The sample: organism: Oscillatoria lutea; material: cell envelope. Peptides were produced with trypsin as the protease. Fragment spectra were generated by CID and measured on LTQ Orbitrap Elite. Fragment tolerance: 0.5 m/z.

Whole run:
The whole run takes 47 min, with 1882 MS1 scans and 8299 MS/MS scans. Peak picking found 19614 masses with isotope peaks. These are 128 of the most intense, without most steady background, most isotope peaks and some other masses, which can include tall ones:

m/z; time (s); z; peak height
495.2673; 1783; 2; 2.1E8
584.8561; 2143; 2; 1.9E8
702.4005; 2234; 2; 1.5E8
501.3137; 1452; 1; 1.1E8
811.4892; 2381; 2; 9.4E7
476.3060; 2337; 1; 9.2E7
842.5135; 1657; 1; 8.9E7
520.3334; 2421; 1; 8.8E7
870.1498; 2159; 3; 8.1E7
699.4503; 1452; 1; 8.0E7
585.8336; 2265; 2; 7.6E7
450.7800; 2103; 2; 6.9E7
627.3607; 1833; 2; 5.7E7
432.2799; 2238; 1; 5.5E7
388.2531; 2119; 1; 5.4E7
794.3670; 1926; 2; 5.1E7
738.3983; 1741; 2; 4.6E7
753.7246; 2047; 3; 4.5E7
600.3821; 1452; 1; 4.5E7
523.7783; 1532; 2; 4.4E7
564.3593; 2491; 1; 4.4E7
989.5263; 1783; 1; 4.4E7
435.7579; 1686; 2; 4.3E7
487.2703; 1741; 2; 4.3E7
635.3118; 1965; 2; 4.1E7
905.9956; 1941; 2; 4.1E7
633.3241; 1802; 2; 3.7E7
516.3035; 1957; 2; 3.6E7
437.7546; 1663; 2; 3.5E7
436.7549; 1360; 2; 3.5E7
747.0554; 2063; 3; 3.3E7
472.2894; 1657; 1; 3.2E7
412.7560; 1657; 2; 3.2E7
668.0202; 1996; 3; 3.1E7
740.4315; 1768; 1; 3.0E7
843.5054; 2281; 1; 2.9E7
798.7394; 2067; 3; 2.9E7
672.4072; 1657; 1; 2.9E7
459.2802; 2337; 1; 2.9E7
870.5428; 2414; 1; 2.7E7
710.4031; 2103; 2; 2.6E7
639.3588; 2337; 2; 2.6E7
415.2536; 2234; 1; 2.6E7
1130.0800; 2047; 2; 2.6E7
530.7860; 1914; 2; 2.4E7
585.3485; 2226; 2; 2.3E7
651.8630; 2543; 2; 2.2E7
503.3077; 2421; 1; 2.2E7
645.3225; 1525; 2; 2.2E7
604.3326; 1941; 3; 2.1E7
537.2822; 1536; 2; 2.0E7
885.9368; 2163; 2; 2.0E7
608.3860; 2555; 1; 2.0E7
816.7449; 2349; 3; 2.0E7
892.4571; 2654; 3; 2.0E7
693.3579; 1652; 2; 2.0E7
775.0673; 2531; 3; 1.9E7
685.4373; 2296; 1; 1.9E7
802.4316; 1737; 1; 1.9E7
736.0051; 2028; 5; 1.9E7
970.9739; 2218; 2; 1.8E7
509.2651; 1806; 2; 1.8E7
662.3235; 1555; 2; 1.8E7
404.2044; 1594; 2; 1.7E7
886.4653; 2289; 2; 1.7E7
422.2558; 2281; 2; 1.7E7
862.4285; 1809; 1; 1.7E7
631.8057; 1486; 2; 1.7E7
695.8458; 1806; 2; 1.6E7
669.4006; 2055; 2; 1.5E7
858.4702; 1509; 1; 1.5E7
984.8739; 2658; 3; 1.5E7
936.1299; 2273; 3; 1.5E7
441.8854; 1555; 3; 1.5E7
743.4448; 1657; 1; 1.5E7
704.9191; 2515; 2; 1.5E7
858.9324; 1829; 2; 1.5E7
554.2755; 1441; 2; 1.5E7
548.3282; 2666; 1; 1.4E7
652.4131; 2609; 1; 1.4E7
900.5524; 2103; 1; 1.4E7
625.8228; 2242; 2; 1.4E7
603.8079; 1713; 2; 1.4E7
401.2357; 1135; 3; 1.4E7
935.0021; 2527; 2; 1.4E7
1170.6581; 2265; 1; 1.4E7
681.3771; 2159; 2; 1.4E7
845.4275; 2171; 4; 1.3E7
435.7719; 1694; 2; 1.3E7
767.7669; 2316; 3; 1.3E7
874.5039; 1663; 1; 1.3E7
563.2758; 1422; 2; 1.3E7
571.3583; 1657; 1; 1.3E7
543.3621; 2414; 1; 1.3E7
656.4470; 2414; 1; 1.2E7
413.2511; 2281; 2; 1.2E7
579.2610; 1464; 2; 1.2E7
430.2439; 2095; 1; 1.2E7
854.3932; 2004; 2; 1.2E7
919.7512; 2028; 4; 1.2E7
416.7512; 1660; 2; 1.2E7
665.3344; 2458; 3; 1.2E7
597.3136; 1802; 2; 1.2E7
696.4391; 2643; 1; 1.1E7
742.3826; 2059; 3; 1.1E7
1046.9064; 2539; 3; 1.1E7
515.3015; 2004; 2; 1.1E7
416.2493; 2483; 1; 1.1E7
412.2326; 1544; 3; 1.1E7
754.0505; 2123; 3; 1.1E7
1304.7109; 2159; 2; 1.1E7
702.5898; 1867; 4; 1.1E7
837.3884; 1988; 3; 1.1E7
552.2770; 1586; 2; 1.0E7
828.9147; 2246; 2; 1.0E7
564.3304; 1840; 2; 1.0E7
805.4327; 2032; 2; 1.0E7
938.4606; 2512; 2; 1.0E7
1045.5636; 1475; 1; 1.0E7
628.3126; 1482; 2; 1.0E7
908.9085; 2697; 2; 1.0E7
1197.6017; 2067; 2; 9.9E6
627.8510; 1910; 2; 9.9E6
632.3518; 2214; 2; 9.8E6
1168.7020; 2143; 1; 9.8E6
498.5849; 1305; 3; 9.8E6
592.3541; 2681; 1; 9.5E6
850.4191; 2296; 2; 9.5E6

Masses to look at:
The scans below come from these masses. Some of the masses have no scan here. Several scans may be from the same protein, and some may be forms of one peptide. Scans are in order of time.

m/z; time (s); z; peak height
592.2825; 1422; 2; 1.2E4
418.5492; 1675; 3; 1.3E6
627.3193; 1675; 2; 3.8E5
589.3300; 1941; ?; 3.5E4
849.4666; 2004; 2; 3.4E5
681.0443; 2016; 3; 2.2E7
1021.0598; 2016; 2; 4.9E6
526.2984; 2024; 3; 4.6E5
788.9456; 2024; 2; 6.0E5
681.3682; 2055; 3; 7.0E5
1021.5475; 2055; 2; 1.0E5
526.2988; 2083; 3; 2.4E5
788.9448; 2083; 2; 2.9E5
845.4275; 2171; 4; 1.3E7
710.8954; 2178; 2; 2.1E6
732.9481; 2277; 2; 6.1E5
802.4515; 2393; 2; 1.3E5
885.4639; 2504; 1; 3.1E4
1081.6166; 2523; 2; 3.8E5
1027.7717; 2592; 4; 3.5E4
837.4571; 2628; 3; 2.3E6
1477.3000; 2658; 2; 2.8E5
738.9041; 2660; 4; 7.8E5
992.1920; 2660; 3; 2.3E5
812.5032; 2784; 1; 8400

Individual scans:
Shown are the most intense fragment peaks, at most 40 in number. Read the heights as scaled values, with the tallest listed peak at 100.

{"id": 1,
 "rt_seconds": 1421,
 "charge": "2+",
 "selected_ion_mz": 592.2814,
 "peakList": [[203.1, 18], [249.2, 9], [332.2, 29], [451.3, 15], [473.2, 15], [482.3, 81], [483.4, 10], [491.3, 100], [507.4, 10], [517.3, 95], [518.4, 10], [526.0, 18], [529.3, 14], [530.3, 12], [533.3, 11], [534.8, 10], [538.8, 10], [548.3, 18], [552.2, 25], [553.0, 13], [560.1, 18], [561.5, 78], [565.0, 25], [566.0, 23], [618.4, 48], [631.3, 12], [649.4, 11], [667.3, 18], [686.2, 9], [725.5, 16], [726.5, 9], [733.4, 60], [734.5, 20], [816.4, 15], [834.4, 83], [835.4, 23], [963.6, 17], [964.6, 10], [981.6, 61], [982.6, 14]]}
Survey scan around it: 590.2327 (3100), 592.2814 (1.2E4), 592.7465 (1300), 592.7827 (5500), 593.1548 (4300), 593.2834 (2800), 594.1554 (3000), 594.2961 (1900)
Possible peptides:
1. TTFTDTPSGTR - 99%
From: Bifunctional pilus assembly protein PilQ/type II secretion pathway protein D (pilQ, A0A5M3T0T7, Limnospira platensis)
Labelled peaks:
203.1	b2
332.2	b3-H2O
451.3	b4
482.3	y9-H2O^2
491.3	y9^2
517.3	y5
518.4	y5 iso1
548.3	b5-H2O
618.4	y6
649.4	b6-H2O
667.3	b6
733.4	y7
734.5	y7 iso1
816.4	y8-H2O
834.4	y8
835.4	y8 iso1
981.6	y9
982.6	y9 iso1

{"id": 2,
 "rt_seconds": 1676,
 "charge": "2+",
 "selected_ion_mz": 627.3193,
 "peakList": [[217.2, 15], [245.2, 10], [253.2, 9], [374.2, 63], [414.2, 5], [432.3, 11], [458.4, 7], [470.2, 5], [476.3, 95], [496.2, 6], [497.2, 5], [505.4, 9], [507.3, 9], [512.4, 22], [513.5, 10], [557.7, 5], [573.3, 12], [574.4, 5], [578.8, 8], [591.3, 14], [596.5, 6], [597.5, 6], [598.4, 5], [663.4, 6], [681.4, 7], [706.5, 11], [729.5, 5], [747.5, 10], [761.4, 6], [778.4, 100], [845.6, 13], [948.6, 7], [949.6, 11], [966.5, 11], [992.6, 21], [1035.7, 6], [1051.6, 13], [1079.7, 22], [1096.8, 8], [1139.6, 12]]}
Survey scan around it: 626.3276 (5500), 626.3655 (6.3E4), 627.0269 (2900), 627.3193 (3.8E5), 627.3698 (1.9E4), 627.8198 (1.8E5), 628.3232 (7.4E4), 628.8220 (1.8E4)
Possible peptides:
1. PFFDRDSTIR - 99%
From: Bifunctional pilus assembly protein PilQ/type II secretion pathway protein D (pilQ, A0A5M3T0T7, Limnospira platensis)
Labelled peaks:
217.2	a2
245.2	b2
374.2	b3-H2O or y6^2
458.4	y4-H2O
476.3	y4
505.4	y8^2
507.3	b4
573.3	y5-H2O
578.8	y9^2
591.3	y5
663.4	b5
729.5	y6-H2O
747.5	y6
761.4	b6-NH3
778.4	b6
845.6	y7-NH3
948.6	b8-H2O
966.5	b8
992.6	y8-NH3
1051.6	a9
1079.7	b9
1139.6	y9-NH3

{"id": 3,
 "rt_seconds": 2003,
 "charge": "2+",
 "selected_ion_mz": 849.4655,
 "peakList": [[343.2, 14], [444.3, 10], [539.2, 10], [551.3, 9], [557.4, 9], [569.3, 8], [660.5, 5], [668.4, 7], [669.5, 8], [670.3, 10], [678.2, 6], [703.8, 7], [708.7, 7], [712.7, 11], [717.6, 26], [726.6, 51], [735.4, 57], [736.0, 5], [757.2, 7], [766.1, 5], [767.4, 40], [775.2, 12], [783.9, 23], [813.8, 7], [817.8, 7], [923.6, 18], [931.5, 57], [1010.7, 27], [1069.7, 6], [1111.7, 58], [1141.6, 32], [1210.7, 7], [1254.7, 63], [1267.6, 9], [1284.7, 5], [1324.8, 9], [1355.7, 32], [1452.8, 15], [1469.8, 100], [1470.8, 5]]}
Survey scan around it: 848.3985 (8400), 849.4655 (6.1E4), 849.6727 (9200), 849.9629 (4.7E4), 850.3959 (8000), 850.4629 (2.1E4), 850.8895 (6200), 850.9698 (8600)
Possible peptides:
1. GQSTGGVTSRPIITNPL - 99%
From: Bifunctional pilus assembly protein PilQ/type II secretion pathway protein D (pilQ, A0A5M3T0T7, Limnospira platensis)
Labelled peaks:
343.2	y3
444.3	y4
539.2	y5-H2O
557.4	y5
569.3	b7-H2O
660.5	a8
670.3	y6 or b8-H2O
726.6	b15-H2O^2
735.4	b15^2
767.4	y7
775.2	b9
783.9	b16^2
923.6	y8
931.5	b10
1010.7	y9
1111.7	y10
1141.6	b12
1210.7	y11
1254.7	b13
1267.6	y12
1324.8	y13
1355.7	b14
1452.8	b15-NH3
1469.8	b15
1470.8	b15 iso1

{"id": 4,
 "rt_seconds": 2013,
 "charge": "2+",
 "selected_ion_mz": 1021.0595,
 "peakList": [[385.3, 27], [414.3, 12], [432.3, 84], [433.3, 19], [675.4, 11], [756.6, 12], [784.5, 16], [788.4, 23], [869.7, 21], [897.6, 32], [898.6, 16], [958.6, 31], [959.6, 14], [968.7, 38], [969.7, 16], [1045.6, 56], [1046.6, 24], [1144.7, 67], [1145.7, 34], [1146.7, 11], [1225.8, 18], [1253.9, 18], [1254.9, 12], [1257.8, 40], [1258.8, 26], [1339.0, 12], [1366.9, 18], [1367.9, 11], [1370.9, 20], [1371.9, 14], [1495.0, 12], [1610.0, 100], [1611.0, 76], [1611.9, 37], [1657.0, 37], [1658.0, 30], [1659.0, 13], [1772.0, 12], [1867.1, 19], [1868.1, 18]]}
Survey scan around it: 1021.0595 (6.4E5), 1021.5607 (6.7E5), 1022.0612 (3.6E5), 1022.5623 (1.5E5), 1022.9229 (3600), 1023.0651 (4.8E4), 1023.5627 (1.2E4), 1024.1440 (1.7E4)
Possible peptides:
1. LRDGQTLIVSGIIQDQER - 99%
From: Bifunctional pilus assembly protein PilQ/type II secretion pathway protein D (pilQ, A0A5M3T0T7, Limnospira platensis)
Labelled peaks:
385.3	b3
414.3	a4 or y3-H2O
432.3	y3
433.3	y3 iso1
675.4	y5
756.6	a7
784.5	b7
788.4	y6
869.7	a8
897.6	b8
898.6	b8 iso1
958.6	y8
959.6	y8 iso1
1045.6	y9
1046.6	y9 iso1
1144.7	y10
1145.7	y10 iso1
1225.8	a12
1253.9	b12
1254.9	b12 iso1
1257.8	y11
1258.8	y11 iso1
1339.0	a13
1366.9	b13
1367.9	b13 iso1
1370.9	y12
1371.9	y12 iso1
1495.0	b14
1610.0	b15
1611.0	b15 iso1
1657.0	y15
1658.0	y15 iso1
1772.0	y16
1867.1	b17
1868.1	b17 iso1

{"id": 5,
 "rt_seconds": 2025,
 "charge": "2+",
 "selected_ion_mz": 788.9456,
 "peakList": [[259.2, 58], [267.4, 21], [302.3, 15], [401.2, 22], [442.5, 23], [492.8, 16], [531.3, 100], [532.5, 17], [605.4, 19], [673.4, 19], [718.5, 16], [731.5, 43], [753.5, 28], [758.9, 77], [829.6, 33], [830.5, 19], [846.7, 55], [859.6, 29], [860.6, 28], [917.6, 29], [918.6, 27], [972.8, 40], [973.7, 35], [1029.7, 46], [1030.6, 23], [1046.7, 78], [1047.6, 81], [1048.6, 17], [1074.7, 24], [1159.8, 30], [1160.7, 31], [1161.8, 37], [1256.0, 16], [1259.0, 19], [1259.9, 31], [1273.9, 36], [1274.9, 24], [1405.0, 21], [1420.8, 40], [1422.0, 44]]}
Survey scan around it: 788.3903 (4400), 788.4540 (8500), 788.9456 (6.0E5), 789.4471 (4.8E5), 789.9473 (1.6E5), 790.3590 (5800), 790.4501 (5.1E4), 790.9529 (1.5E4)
Possible peptides:
1. RFLSTLQAQ[Deamidated]IVSGR - 98%
From: Bifunctional pilus assembly protein PilQ/type II secretion pathway protein D (pilQ, A0A5M3T0T7, Limnospira platensis)
Labelled peaks:
302.3	y3-NH3
401.2	y4-NH3
531.3	y5
532.5	y5 iso1
605.4	b5
718.5	b6
731.5	y7
829.6	b7-NH3
830.5	b7-NH3 iso1
846.7	b7
859.6	y8
917.6	b8
972.8	y9
1029.7	b9-NH3
1030.6	b9-NH3 iso1
1046.7	b9
1159.8	b10
1160.7	y11
1259.0	b11
1273.9	y12
1274.9	y12 iso1
1420.8	y13

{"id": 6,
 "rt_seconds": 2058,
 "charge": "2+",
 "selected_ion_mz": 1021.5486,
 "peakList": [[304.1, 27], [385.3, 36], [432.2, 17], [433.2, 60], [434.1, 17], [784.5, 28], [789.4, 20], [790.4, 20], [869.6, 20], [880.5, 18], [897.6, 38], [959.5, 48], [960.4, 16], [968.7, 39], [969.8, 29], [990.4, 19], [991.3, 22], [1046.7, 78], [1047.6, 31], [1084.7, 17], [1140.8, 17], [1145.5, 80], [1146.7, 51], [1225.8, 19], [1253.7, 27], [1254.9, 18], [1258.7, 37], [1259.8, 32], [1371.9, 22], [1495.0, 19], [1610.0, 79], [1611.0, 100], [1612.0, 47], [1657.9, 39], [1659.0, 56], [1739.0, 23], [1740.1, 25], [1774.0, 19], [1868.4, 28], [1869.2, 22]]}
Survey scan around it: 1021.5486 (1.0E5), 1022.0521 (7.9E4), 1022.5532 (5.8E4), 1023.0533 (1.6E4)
Relative to scan 4, this peptide measures about 0.98 Da heavier. Recurring here: scan 4's b3, b7, b8, b12, b14 and b15.
Possible peptides:
1. LRDGQTLIVSGIIQDQ[Deamidated]ER - 85%
2. LRDGQTLIVSGIIQ[Deamidated]DQER - 15%
From: Bifunctional pilus assembly protein PilQ/type II secretion pathway protein D (pilQ, A0A5M3T0T7, Limnospira platensis)
Labelled peaks (best match):
304.1	y2
385.3	b3
433.2	y3
434.1	y3 iso1
784.5	b7
789.4	y6
869.6	a8
880.5	b8-NH3
897.6	b8
959.5	y8
960.4	y8 iso1
1046.7	y9
1047.6	y9 iso1
1140.8	b11
1145.5	y10
1225.8	a12
1253.7	b12
1254.9	b12 iso1
1258.7	y11
1259.8	y11 iso1
1371.9	y12
1495.0	b14
1610.0	b15
1657.9	y15
1739.0	b16
1740.1	b16 iso1

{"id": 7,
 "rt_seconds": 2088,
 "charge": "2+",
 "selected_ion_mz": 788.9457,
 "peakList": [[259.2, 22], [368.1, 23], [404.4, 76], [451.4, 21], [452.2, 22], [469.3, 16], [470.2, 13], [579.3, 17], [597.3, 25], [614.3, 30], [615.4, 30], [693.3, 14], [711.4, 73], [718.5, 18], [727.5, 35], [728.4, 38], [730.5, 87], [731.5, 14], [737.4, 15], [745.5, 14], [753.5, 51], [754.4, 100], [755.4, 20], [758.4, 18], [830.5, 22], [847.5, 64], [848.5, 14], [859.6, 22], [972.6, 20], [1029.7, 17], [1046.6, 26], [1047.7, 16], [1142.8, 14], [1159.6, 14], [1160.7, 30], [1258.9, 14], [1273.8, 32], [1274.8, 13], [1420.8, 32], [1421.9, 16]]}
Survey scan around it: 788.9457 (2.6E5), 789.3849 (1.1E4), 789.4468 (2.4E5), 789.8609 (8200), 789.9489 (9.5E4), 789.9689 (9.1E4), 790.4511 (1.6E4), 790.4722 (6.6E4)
The same precursor as scan 5. A modification may sit on another residue here, which would move the fragments between the two sites. Shared peaks include scan 5's b9, b10, b11, y8, y9, y11, y12 and y13.
Possible peptides:
1. RFLSTLQ[Deamidated]AQIVSGR - 99%
From: Bifunctional pilus assembly protein PilQ/type II secretion pathway protein D (pilQ, A0A5M3T0T7, Limnospira platensis)
Labelled peaks:
711.4	y13^2
718.5	b6
730.5	y7
731.5	y7 iso1
830.5	b7-NH3
847.5	b7
848.5	b7 iso1
859.6	y8
972.6	y9
1029.7	b9-NH3
1046.6	b9
1047.7	b9 iso1
1142.8	b10-NH3 or y11-H2O
1159.6	b10
1160.7	y11
1258.9	b11
1273.8	y12
1274.8	y12 iso1
1420.8	y13
1421.9	y13 iso1

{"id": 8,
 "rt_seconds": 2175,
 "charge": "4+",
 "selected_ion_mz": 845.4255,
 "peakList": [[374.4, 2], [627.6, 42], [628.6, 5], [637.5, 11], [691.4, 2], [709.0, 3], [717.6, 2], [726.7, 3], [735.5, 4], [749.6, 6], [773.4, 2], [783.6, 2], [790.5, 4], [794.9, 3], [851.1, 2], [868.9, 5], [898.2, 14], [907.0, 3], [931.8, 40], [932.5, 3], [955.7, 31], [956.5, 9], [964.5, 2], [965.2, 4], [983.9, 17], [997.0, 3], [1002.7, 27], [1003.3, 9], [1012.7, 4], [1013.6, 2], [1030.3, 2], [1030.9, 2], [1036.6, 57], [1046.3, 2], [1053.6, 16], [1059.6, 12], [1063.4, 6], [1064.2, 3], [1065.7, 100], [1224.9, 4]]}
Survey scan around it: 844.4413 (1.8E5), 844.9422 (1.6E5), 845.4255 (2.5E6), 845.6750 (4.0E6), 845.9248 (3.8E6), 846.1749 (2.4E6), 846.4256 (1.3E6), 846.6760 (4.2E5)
Possible peptides:
1. GQSTGGVTSRPIITNPLSTQ[Deamidated]EPFFDRDSTIR - 80%
From: Bifunctional pilus assembly protein PilQ/type II secretion pathway protein D (pilQ, A0A5M3T0T7, Limnospira platensis), if the peptide is right
Labelled peaks:
627.6	y10^2
637.5	y16^3
735.5	b15^2
868.9	y22^3
898.2	y15-H2O^2 or y23^3
907.0	y15^2
931.8	y24^3
955.7	y16^2
983.9	y26^3
1002.7	y27^3
1012.7	y17^2
1036.6	y28^3
1059.6	y29-H2O^3 or y29-NH3^3
1065.7	y29^3
1224.9	y21^2

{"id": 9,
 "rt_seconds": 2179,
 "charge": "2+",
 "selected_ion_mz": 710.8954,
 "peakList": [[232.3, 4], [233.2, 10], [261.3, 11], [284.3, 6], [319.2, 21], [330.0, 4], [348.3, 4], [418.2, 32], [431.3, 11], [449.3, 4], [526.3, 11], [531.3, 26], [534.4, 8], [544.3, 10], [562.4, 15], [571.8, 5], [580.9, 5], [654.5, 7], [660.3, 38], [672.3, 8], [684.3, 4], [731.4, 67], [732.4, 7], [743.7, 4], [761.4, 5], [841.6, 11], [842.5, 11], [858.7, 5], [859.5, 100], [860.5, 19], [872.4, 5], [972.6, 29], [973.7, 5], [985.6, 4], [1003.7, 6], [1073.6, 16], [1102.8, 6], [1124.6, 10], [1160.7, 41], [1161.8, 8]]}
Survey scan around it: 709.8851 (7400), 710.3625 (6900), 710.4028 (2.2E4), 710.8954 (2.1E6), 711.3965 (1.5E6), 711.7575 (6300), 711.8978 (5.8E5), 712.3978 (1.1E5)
Relative to scan 5, the neutral mass is about 156.10 Da lighter. Recurring here: that scan's y5, y7, y8, y9 and y11. Shifted by that mass: scan 5's b5 to 449.3 (b4 here), b6 to 562.4 (b5 here), b8 to 761.4 (b7 here), b10 to 1003.7 (b9 here), b11 to 1102.8 (b10 here).
Possible peptides:
1. FLSTLQAQ[Deamidated]IVSGR - 99%
From: Bifunctional pilus assembly protein PilQ/type II secretion pathway protein D (pilQ, A0A5M3T0T7, Limnospira platensis)
Labelled peaks:
232.3	y2
233.2	a2
261.3	b2
319.2	y3
348.3	b3
418.2	y4
431.3	b4-H2O
449.3	b4
531.3	y5
534.4	a5
544.3	b5-H2O
562.4	b5
580.9	y11^2
660.3	y6
672.3	b6-H2O
731.4	y7
732.4	y7 iso1
761.4	b7
859.5	y8
860.5	y8 iso1
872.4	b8-H2O
972.6	y9
973.7	y9 iso1
985.6	b9-H2O
1003.7	b9
1073.6	y10
1102.8	b10
1160.7	y11

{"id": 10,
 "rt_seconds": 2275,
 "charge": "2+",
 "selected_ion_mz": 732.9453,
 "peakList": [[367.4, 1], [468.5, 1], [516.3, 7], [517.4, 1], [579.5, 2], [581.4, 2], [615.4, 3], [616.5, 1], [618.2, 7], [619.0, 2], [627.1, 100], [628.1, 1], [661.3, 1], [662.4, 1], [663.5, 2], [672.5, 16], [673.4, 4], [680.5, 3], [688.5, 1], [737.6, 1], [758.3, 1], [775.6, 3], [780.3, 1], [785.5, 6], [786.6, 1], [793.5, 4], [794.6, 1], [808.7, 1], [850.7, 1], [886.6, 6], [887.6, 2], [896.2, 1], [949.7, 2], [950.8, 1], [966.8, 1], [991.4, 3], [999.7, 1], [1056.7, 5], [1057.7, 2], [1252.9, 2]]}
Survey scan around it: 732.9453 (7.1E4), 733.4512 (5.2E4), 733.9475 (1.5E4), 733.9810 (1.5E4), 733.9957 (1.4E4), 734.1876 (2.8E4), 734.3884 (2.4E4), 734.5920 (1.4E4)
Possible peptides:
1. LVPVGLTLGVNVQR - 99%
From: Bifunctional pilus assembly protein PilQ/type II secretion pathway protein D (pilQ, A0A5M3T0T7, Limnospira platensis)
Labelled peaks:
516.3	y4
517.4	y4 iso1
615.4	y5
616.5	y5 iso1
618.2	y12-H2O^2
627.1	y12^2
672.5	y6
673.4	y6 iso1
680.5	b7
775.6	b8-H2O
785.5	y7
786.6	y7 iso1
793.5	b8
794.6	b8 iso1
886.6	y8
887.6	y8 iso1
949.7	b10
950.8	b10 iso1
1056.7	y10
1057.7	y10 iso1

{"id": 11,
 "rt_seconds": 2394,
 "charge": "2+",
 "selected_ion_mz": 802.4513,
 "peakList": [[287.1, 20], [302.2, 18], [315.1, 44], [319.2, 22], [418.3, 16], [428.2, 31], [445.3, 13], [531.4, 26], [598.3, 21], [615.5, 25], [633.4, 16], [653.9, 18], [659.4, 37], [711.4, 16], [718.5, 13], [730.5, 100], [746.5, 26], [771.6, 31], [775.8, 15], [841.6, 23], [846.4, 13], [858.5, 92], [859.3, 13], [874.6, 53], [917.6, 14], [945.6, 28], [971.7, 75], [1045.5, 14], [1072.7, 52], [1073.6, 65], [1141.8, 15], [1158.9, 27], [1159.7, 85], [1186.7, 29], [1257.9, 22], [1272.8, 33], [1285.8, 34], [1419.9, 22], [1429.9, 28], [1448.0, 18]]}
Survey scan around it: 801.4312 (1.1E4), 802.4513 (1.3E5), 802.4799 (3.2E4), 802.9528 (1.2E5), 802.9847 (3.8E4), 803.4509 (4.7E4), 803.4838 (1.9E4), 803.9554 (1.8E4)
Against scan 7, the neutral mass is about 27.01 Da heavier. Recurring here: that scan's y7. Shifted by that mass: scan 7's b7 to 874.6, b9 to 1073.6, b10 to 1186.7, b11 to 1285.8.
Possible peptides:
1. [Formyl]-RFLSTLQAQIVSGR - 90%
From: Bifunctional pilus assembly protein PilQ/type II secretion pathway protein D (pilQ, A0A5M3T0T7, Limnospira platensis)
Labelled peaks:
302.2	y3-NH3
315.1	b2-NH3
319.2	y3
418.3	y4
428.2	b3-NH3
445.3	b3
531.4	y5
615.5	b5-H2O
633.4	b5
659.4	y6
718.5	a6
730.5	y7
746.5	b6
841.6	y8-NH3
858.5	y8
859.3	y8 iso1
874.6	b7
917.6	a8
945.6	b8
971.7	y9
1072.7	y10
1073.6	b9
1141.8	y11-H2O
1159.7	y11
1186.7	b10
1272.8	y12
1285.8	b11
1419.9	y13
1429.9	b13

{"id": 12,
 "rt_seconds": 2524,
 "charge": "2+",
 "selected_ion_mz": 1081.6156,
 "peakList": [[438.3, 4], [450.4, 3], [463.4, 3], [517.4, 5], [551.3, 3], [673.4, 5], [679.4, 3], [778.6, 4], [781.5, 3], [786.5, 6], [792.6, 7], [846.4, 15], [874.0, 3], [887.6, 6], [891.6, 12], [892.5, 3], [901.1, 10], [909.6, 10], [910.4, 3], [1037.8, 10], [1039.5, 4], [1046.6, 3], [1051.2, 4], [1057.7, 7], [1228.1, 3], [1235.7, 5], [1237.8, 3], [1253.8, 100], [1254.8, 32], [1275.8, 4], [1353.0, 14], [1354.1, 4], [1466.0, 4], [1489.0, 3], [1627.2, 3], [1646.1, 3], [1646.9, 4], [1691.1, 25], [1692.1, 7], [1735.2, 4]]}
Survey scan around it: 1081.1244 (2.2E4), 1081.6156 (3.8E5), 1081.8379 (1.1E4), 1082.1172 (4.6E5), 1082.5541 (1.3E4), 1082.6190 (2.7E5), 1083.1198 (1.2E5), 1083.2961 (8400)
Possible peptides:
1. ETIQPQLVPVGLTLGVNVQ[Deamidated]R - 50%
2. ETIQPQLVPVGLTLGVN[Deamidated]VQR - 45%
From: Bifunctional pilus assembly protein PilQ/type II secretion pathway protein D (pilQ, A0A5M3T0T7, Limnospira platensis)
Labelled peaks (best match):
517.4	y4
551.3	b5-H2O
673.4	y6
679.4	b6-H2O
786.5	y7
792.6	b7-H2O
846.4	y16^2
887.6	y8
891.6	b8-H2O
901.1	y17-H2O^2
909.6	b8
910.4	b8 iso1
1057.7	y10
1235.7	y12-H2O
1253.8	y12
1254.8	y12 iso1
1275.8	b12
1353.0	y13
1354.1	y13 iso1
1466.0	y14
1646.1	b16
1691.1	y16
1692.1	y16 iso1

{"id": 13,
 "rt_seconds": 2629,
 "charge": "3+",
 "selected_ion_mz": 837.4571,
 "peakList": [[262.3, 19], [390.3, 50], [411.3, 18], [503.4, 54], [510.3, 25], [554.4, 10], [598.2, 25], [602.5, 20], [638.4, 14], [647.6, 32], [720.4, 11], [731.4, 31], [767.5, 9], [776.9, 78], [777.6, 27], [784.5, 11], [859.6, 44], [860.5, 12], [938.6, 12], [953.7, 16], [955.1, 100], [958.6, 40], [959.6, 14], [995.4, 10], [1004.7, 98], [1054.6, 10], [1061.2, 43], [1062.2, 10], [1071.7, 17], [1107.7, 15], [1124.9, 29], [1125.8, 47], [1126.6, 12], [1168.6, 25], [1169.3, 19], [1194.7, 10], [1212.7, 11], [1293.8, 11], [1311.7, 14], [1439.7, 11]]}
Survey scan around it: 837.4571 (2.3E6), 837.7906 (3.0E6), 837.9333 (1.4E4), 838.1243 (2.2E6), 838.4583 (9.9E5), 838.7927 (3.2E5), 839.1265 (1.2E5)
Possible peptides:
1. PTLVVQEGETASVQLVQEVLQSR - 99%
From: Bifunctional pilus assembly protein PilQ/type II secretion pathway protein D (pilQ, A0A5M3T0T7, Limnospira platensis)
Labelled peaks:
262.3	y2
390.3	y3
411.3	b4
503.4	y4
510.3	b5
554.4	b11-H2O^2
598.2	b12-H2O^2
602.5	y5
638.4	b6
647.6	b13-H2O^2
731.4	y6
767.5	b7
776.9	b15^2
859.6	y7
860.5	y7 iso1
953.7	b9
955.1	b18^2
958.6	y8
959.6	y8 iso1
1004.7	b19^2
1054.6	b10
1061.2	b20^2
1071.7	y9
1107.7	b11-H2O
1168.6	b22^2
1194.7	b12-H2O
1212.7	b12
1293.8	b13-H2O
1311.7	b13
1439.7	b14

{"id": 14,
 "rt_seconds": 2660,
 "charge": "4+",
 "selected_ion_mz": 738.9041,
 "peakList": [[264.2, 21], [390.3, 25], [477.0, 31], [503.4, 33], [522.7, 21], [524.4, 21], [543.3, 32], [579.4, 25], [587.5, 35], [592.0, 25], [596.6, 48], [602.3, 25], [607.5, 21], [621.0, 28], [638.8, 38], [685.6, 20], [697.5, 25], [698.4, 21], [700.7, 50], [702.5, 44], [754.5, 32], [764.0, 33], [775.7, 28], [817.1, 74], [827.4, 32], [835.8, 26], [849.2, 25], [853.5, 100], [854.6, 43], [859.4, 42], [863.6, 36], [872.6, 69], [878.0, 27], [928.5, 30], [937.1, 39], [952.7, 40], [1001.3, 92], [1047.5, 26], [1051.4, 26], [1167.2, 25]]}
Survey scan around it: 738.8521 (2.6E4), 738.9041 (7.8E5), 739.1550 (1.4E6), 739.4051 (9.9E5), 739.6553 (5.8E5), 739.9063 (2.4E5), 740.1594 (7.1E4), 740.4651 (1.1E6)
Against scan 13, the neutral mass is about 442.24 Da heavier. Shared peaks include scan 13's y3, y4, y5 and y7. Shifted by that mass: scan 13's b4 to 853.5 (b8 here), b5 to 952.7 (b9 here).
Possible peptides:
1. ILTDPTLVVQEGETASVQLVQEVLQSR - 90%
From: Bifunctional pilus assembly protein PilQ/type II secretion pathway protein D (pilQ, A0A5M3T0T7, Limnospira platensis)
Labelled peaks:
390.3	y3
503.4	y4
602.3	y5
754.5	b7
775.7	b15-H2O^2
853.5	b8
854.6	b8 iso1
859.4	y7
872.6	y16^2
937.1	y17^2
952.7	b9
1001.3	y18^2
1047.5	b20^2
1167.2	b22-H2O^2

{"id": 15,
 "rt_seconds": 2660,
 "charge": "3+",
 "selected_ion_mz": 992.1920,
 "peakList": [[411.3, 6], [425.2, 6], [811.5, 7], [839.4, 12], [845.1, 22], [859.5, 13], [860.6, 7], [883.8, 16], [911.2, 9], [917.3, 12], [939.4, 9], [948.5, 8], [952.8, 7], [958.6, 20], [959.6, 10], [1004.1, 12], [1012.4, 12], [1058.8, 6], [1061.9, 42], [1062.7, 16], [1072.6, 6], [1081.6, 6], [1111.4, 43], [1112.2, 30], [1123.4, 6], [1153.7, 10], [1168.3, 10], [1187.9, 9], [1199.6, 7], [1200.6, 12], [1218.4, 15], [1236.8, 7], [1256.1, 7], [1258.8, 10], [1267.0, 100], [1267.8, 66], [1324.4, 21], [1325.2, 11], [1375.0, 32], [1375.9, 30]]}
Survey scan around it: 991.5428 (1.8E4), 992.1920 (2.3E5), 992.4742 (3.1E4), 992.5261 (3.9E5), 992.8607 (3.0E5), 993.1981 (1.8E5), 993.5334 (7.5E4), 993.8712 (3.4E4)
Possible peptides:
1. ILTDPTLVVQEGETASVQLVQEVLQSR and a sodium ion in place of a proton (+21.982 Da), position not fixed by the fragments - 40%
From: Bifunctional pilus assembly protein PilQ/type II secretion pathway protein D (pilQ, A0A5M3T0T7, Limnospira platensis), if the peptide is right
Labelled peaks:
425.2	b4-H2O
839.4	b16^2
859.5	y7
860.6	y7 iso1
883.8	y16^2
958.6	y8
959.6	y8 iso1
1012.4	y18^2
1058.8	b20^2
1061.9	y19^2
1111.4	y20^2
1199.6	y10
1218.4	y22^2
1236.8	b23^2
1267.0	y23^2
1324.4	y24^2
1375.0	y25^2

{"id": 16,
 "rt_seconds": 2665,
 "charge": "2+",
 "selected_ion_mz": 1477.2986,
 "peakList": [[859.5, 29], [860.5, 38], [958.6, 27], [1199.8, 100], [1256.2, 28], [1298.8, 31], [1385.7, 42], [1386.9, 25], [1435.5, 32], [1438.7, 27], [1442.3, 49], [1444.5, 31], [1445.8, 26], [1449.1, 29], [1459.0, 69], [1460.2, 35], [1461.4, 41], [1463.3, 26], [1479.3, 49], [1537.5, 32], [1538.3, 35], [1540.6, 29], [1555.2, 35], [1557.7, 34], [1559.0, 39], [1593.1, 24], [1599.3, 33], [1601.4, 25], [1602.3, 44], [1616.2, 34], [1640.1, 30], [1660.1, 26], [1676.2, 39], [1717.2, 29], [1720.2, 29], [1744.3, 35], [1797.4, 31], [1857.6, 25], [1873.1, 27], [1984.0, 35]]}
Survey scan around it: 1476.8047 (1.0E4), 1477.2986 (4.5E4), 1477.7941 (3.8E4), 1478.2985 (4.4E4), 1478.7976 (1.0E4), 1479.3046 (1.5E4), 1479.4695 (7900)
Possible peptides:
1. ILTDPTLVVQEGETASVQLVQEVLQSR at M+1 - 75%
2. ILTDPTLVVQ[Deamidated]EGETASVQLVQEVLQSR - 15%
From: Bifunctional pilus assembly protein PilQ/type II secretion pathway protein D (pilQ, A0A5M3T0T7, Limnospira platensis)
Labelled peaks (best match):
859.5	y7
958.6	y8
1199.8	y10
1298.8	y11
1385.7	y12
1386.9	y12 iso1
1438.7	y13-H2O
1557.7	y14
1873.1	y17

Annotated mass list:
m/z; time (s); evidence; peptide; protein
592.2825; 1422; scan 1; TTFTDTPSGTR; pilQ
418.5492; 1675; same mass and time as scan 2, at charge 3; PFFDRDSTIR; pilQ
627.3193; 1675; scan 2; PFFDRDSTIR; pilQ
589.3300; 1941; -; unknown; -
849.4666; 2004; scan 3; GQSTGGVTSRPIITNPL; pilQ
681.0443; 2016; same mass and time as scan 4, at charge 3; LRDGQTLIVSGIIQDQER; pilQ
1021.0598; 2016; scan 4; LRDGQTLIVSGIIQDQER; pilQ
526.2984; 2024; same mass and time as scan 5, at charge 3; RFLSTLQAQ[Deamidated]IVSGR; pilQ
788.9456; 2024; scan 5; RFLSTLQAQ[Deamidated]IVSGR; pilQ
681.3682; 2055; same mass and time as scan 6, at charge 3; LRDGQTLIVSGIIQDQ[Deamidated]ER (site uncertain); pilQ
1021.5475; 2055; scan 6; LRDGQTLIVSGIIQDQ[Deamidated]ER (site uncertain); pilQ
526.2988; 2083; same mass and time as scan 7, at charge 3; RFLSTLQ[Deamidated]AQIVSGR; pilQ
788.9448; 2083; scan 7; RFLSTLQ[Deamidated]AQIVSGR; pilQ
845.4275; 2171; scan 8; GQSTGGVTSRPIITNPLSTQ[Deamidated]EPFFDRDSTIR (uncertain); pilQ, if the peptide is right
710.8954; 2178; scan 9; FLSTLQAQ[Deamidated]IVSGR; pilQ
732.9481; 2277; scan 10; LVPVGLTLGVNVQR; pilQ
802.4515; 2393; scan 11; [Formyl]-RFLSTLQAQIVSGR; pilQ
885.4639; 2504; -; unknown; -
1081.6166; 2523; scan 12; ETIQPQLVPVGLTLGVNVQ[Deamidated]R (site uncertain); pilQ
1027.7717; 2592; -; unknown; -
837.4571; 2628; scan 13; PTLVVQEGETASVQLVQEVLQSR; pilQ
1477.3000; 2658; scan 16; ILTDPTLVVQEGETASVQLVQEVLQSR at M+1 (uncertain); pilQ
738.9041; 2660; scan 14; ILTDPTLVVQEGETASVQLVQEVLQSR; pilQ
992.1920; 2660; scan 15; ILTDPTLVVQEGETASVQLVQEVLQSR plus a sodium ion in place of a proton (+21.982 Da), site not determined (only a guess); pilQ, if the peptide is right
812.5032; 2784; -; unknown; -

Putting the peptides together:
- Scans 1, 2, 3, 4, 5, 6, 7, 9, 10, 11, 12, 13, 14 and 16: 10 peptides of Bifunctional pilus assembly protein PilQ/type II secretion pathway protein D (pilQ, A0A5M3T0T7, Limnospira platensis). These scans cover residues 493-509, 514-523, 584-597, 600-626, 628-658 and 703-720 of its 785 residues. Scans 8 and 15 may belong here too.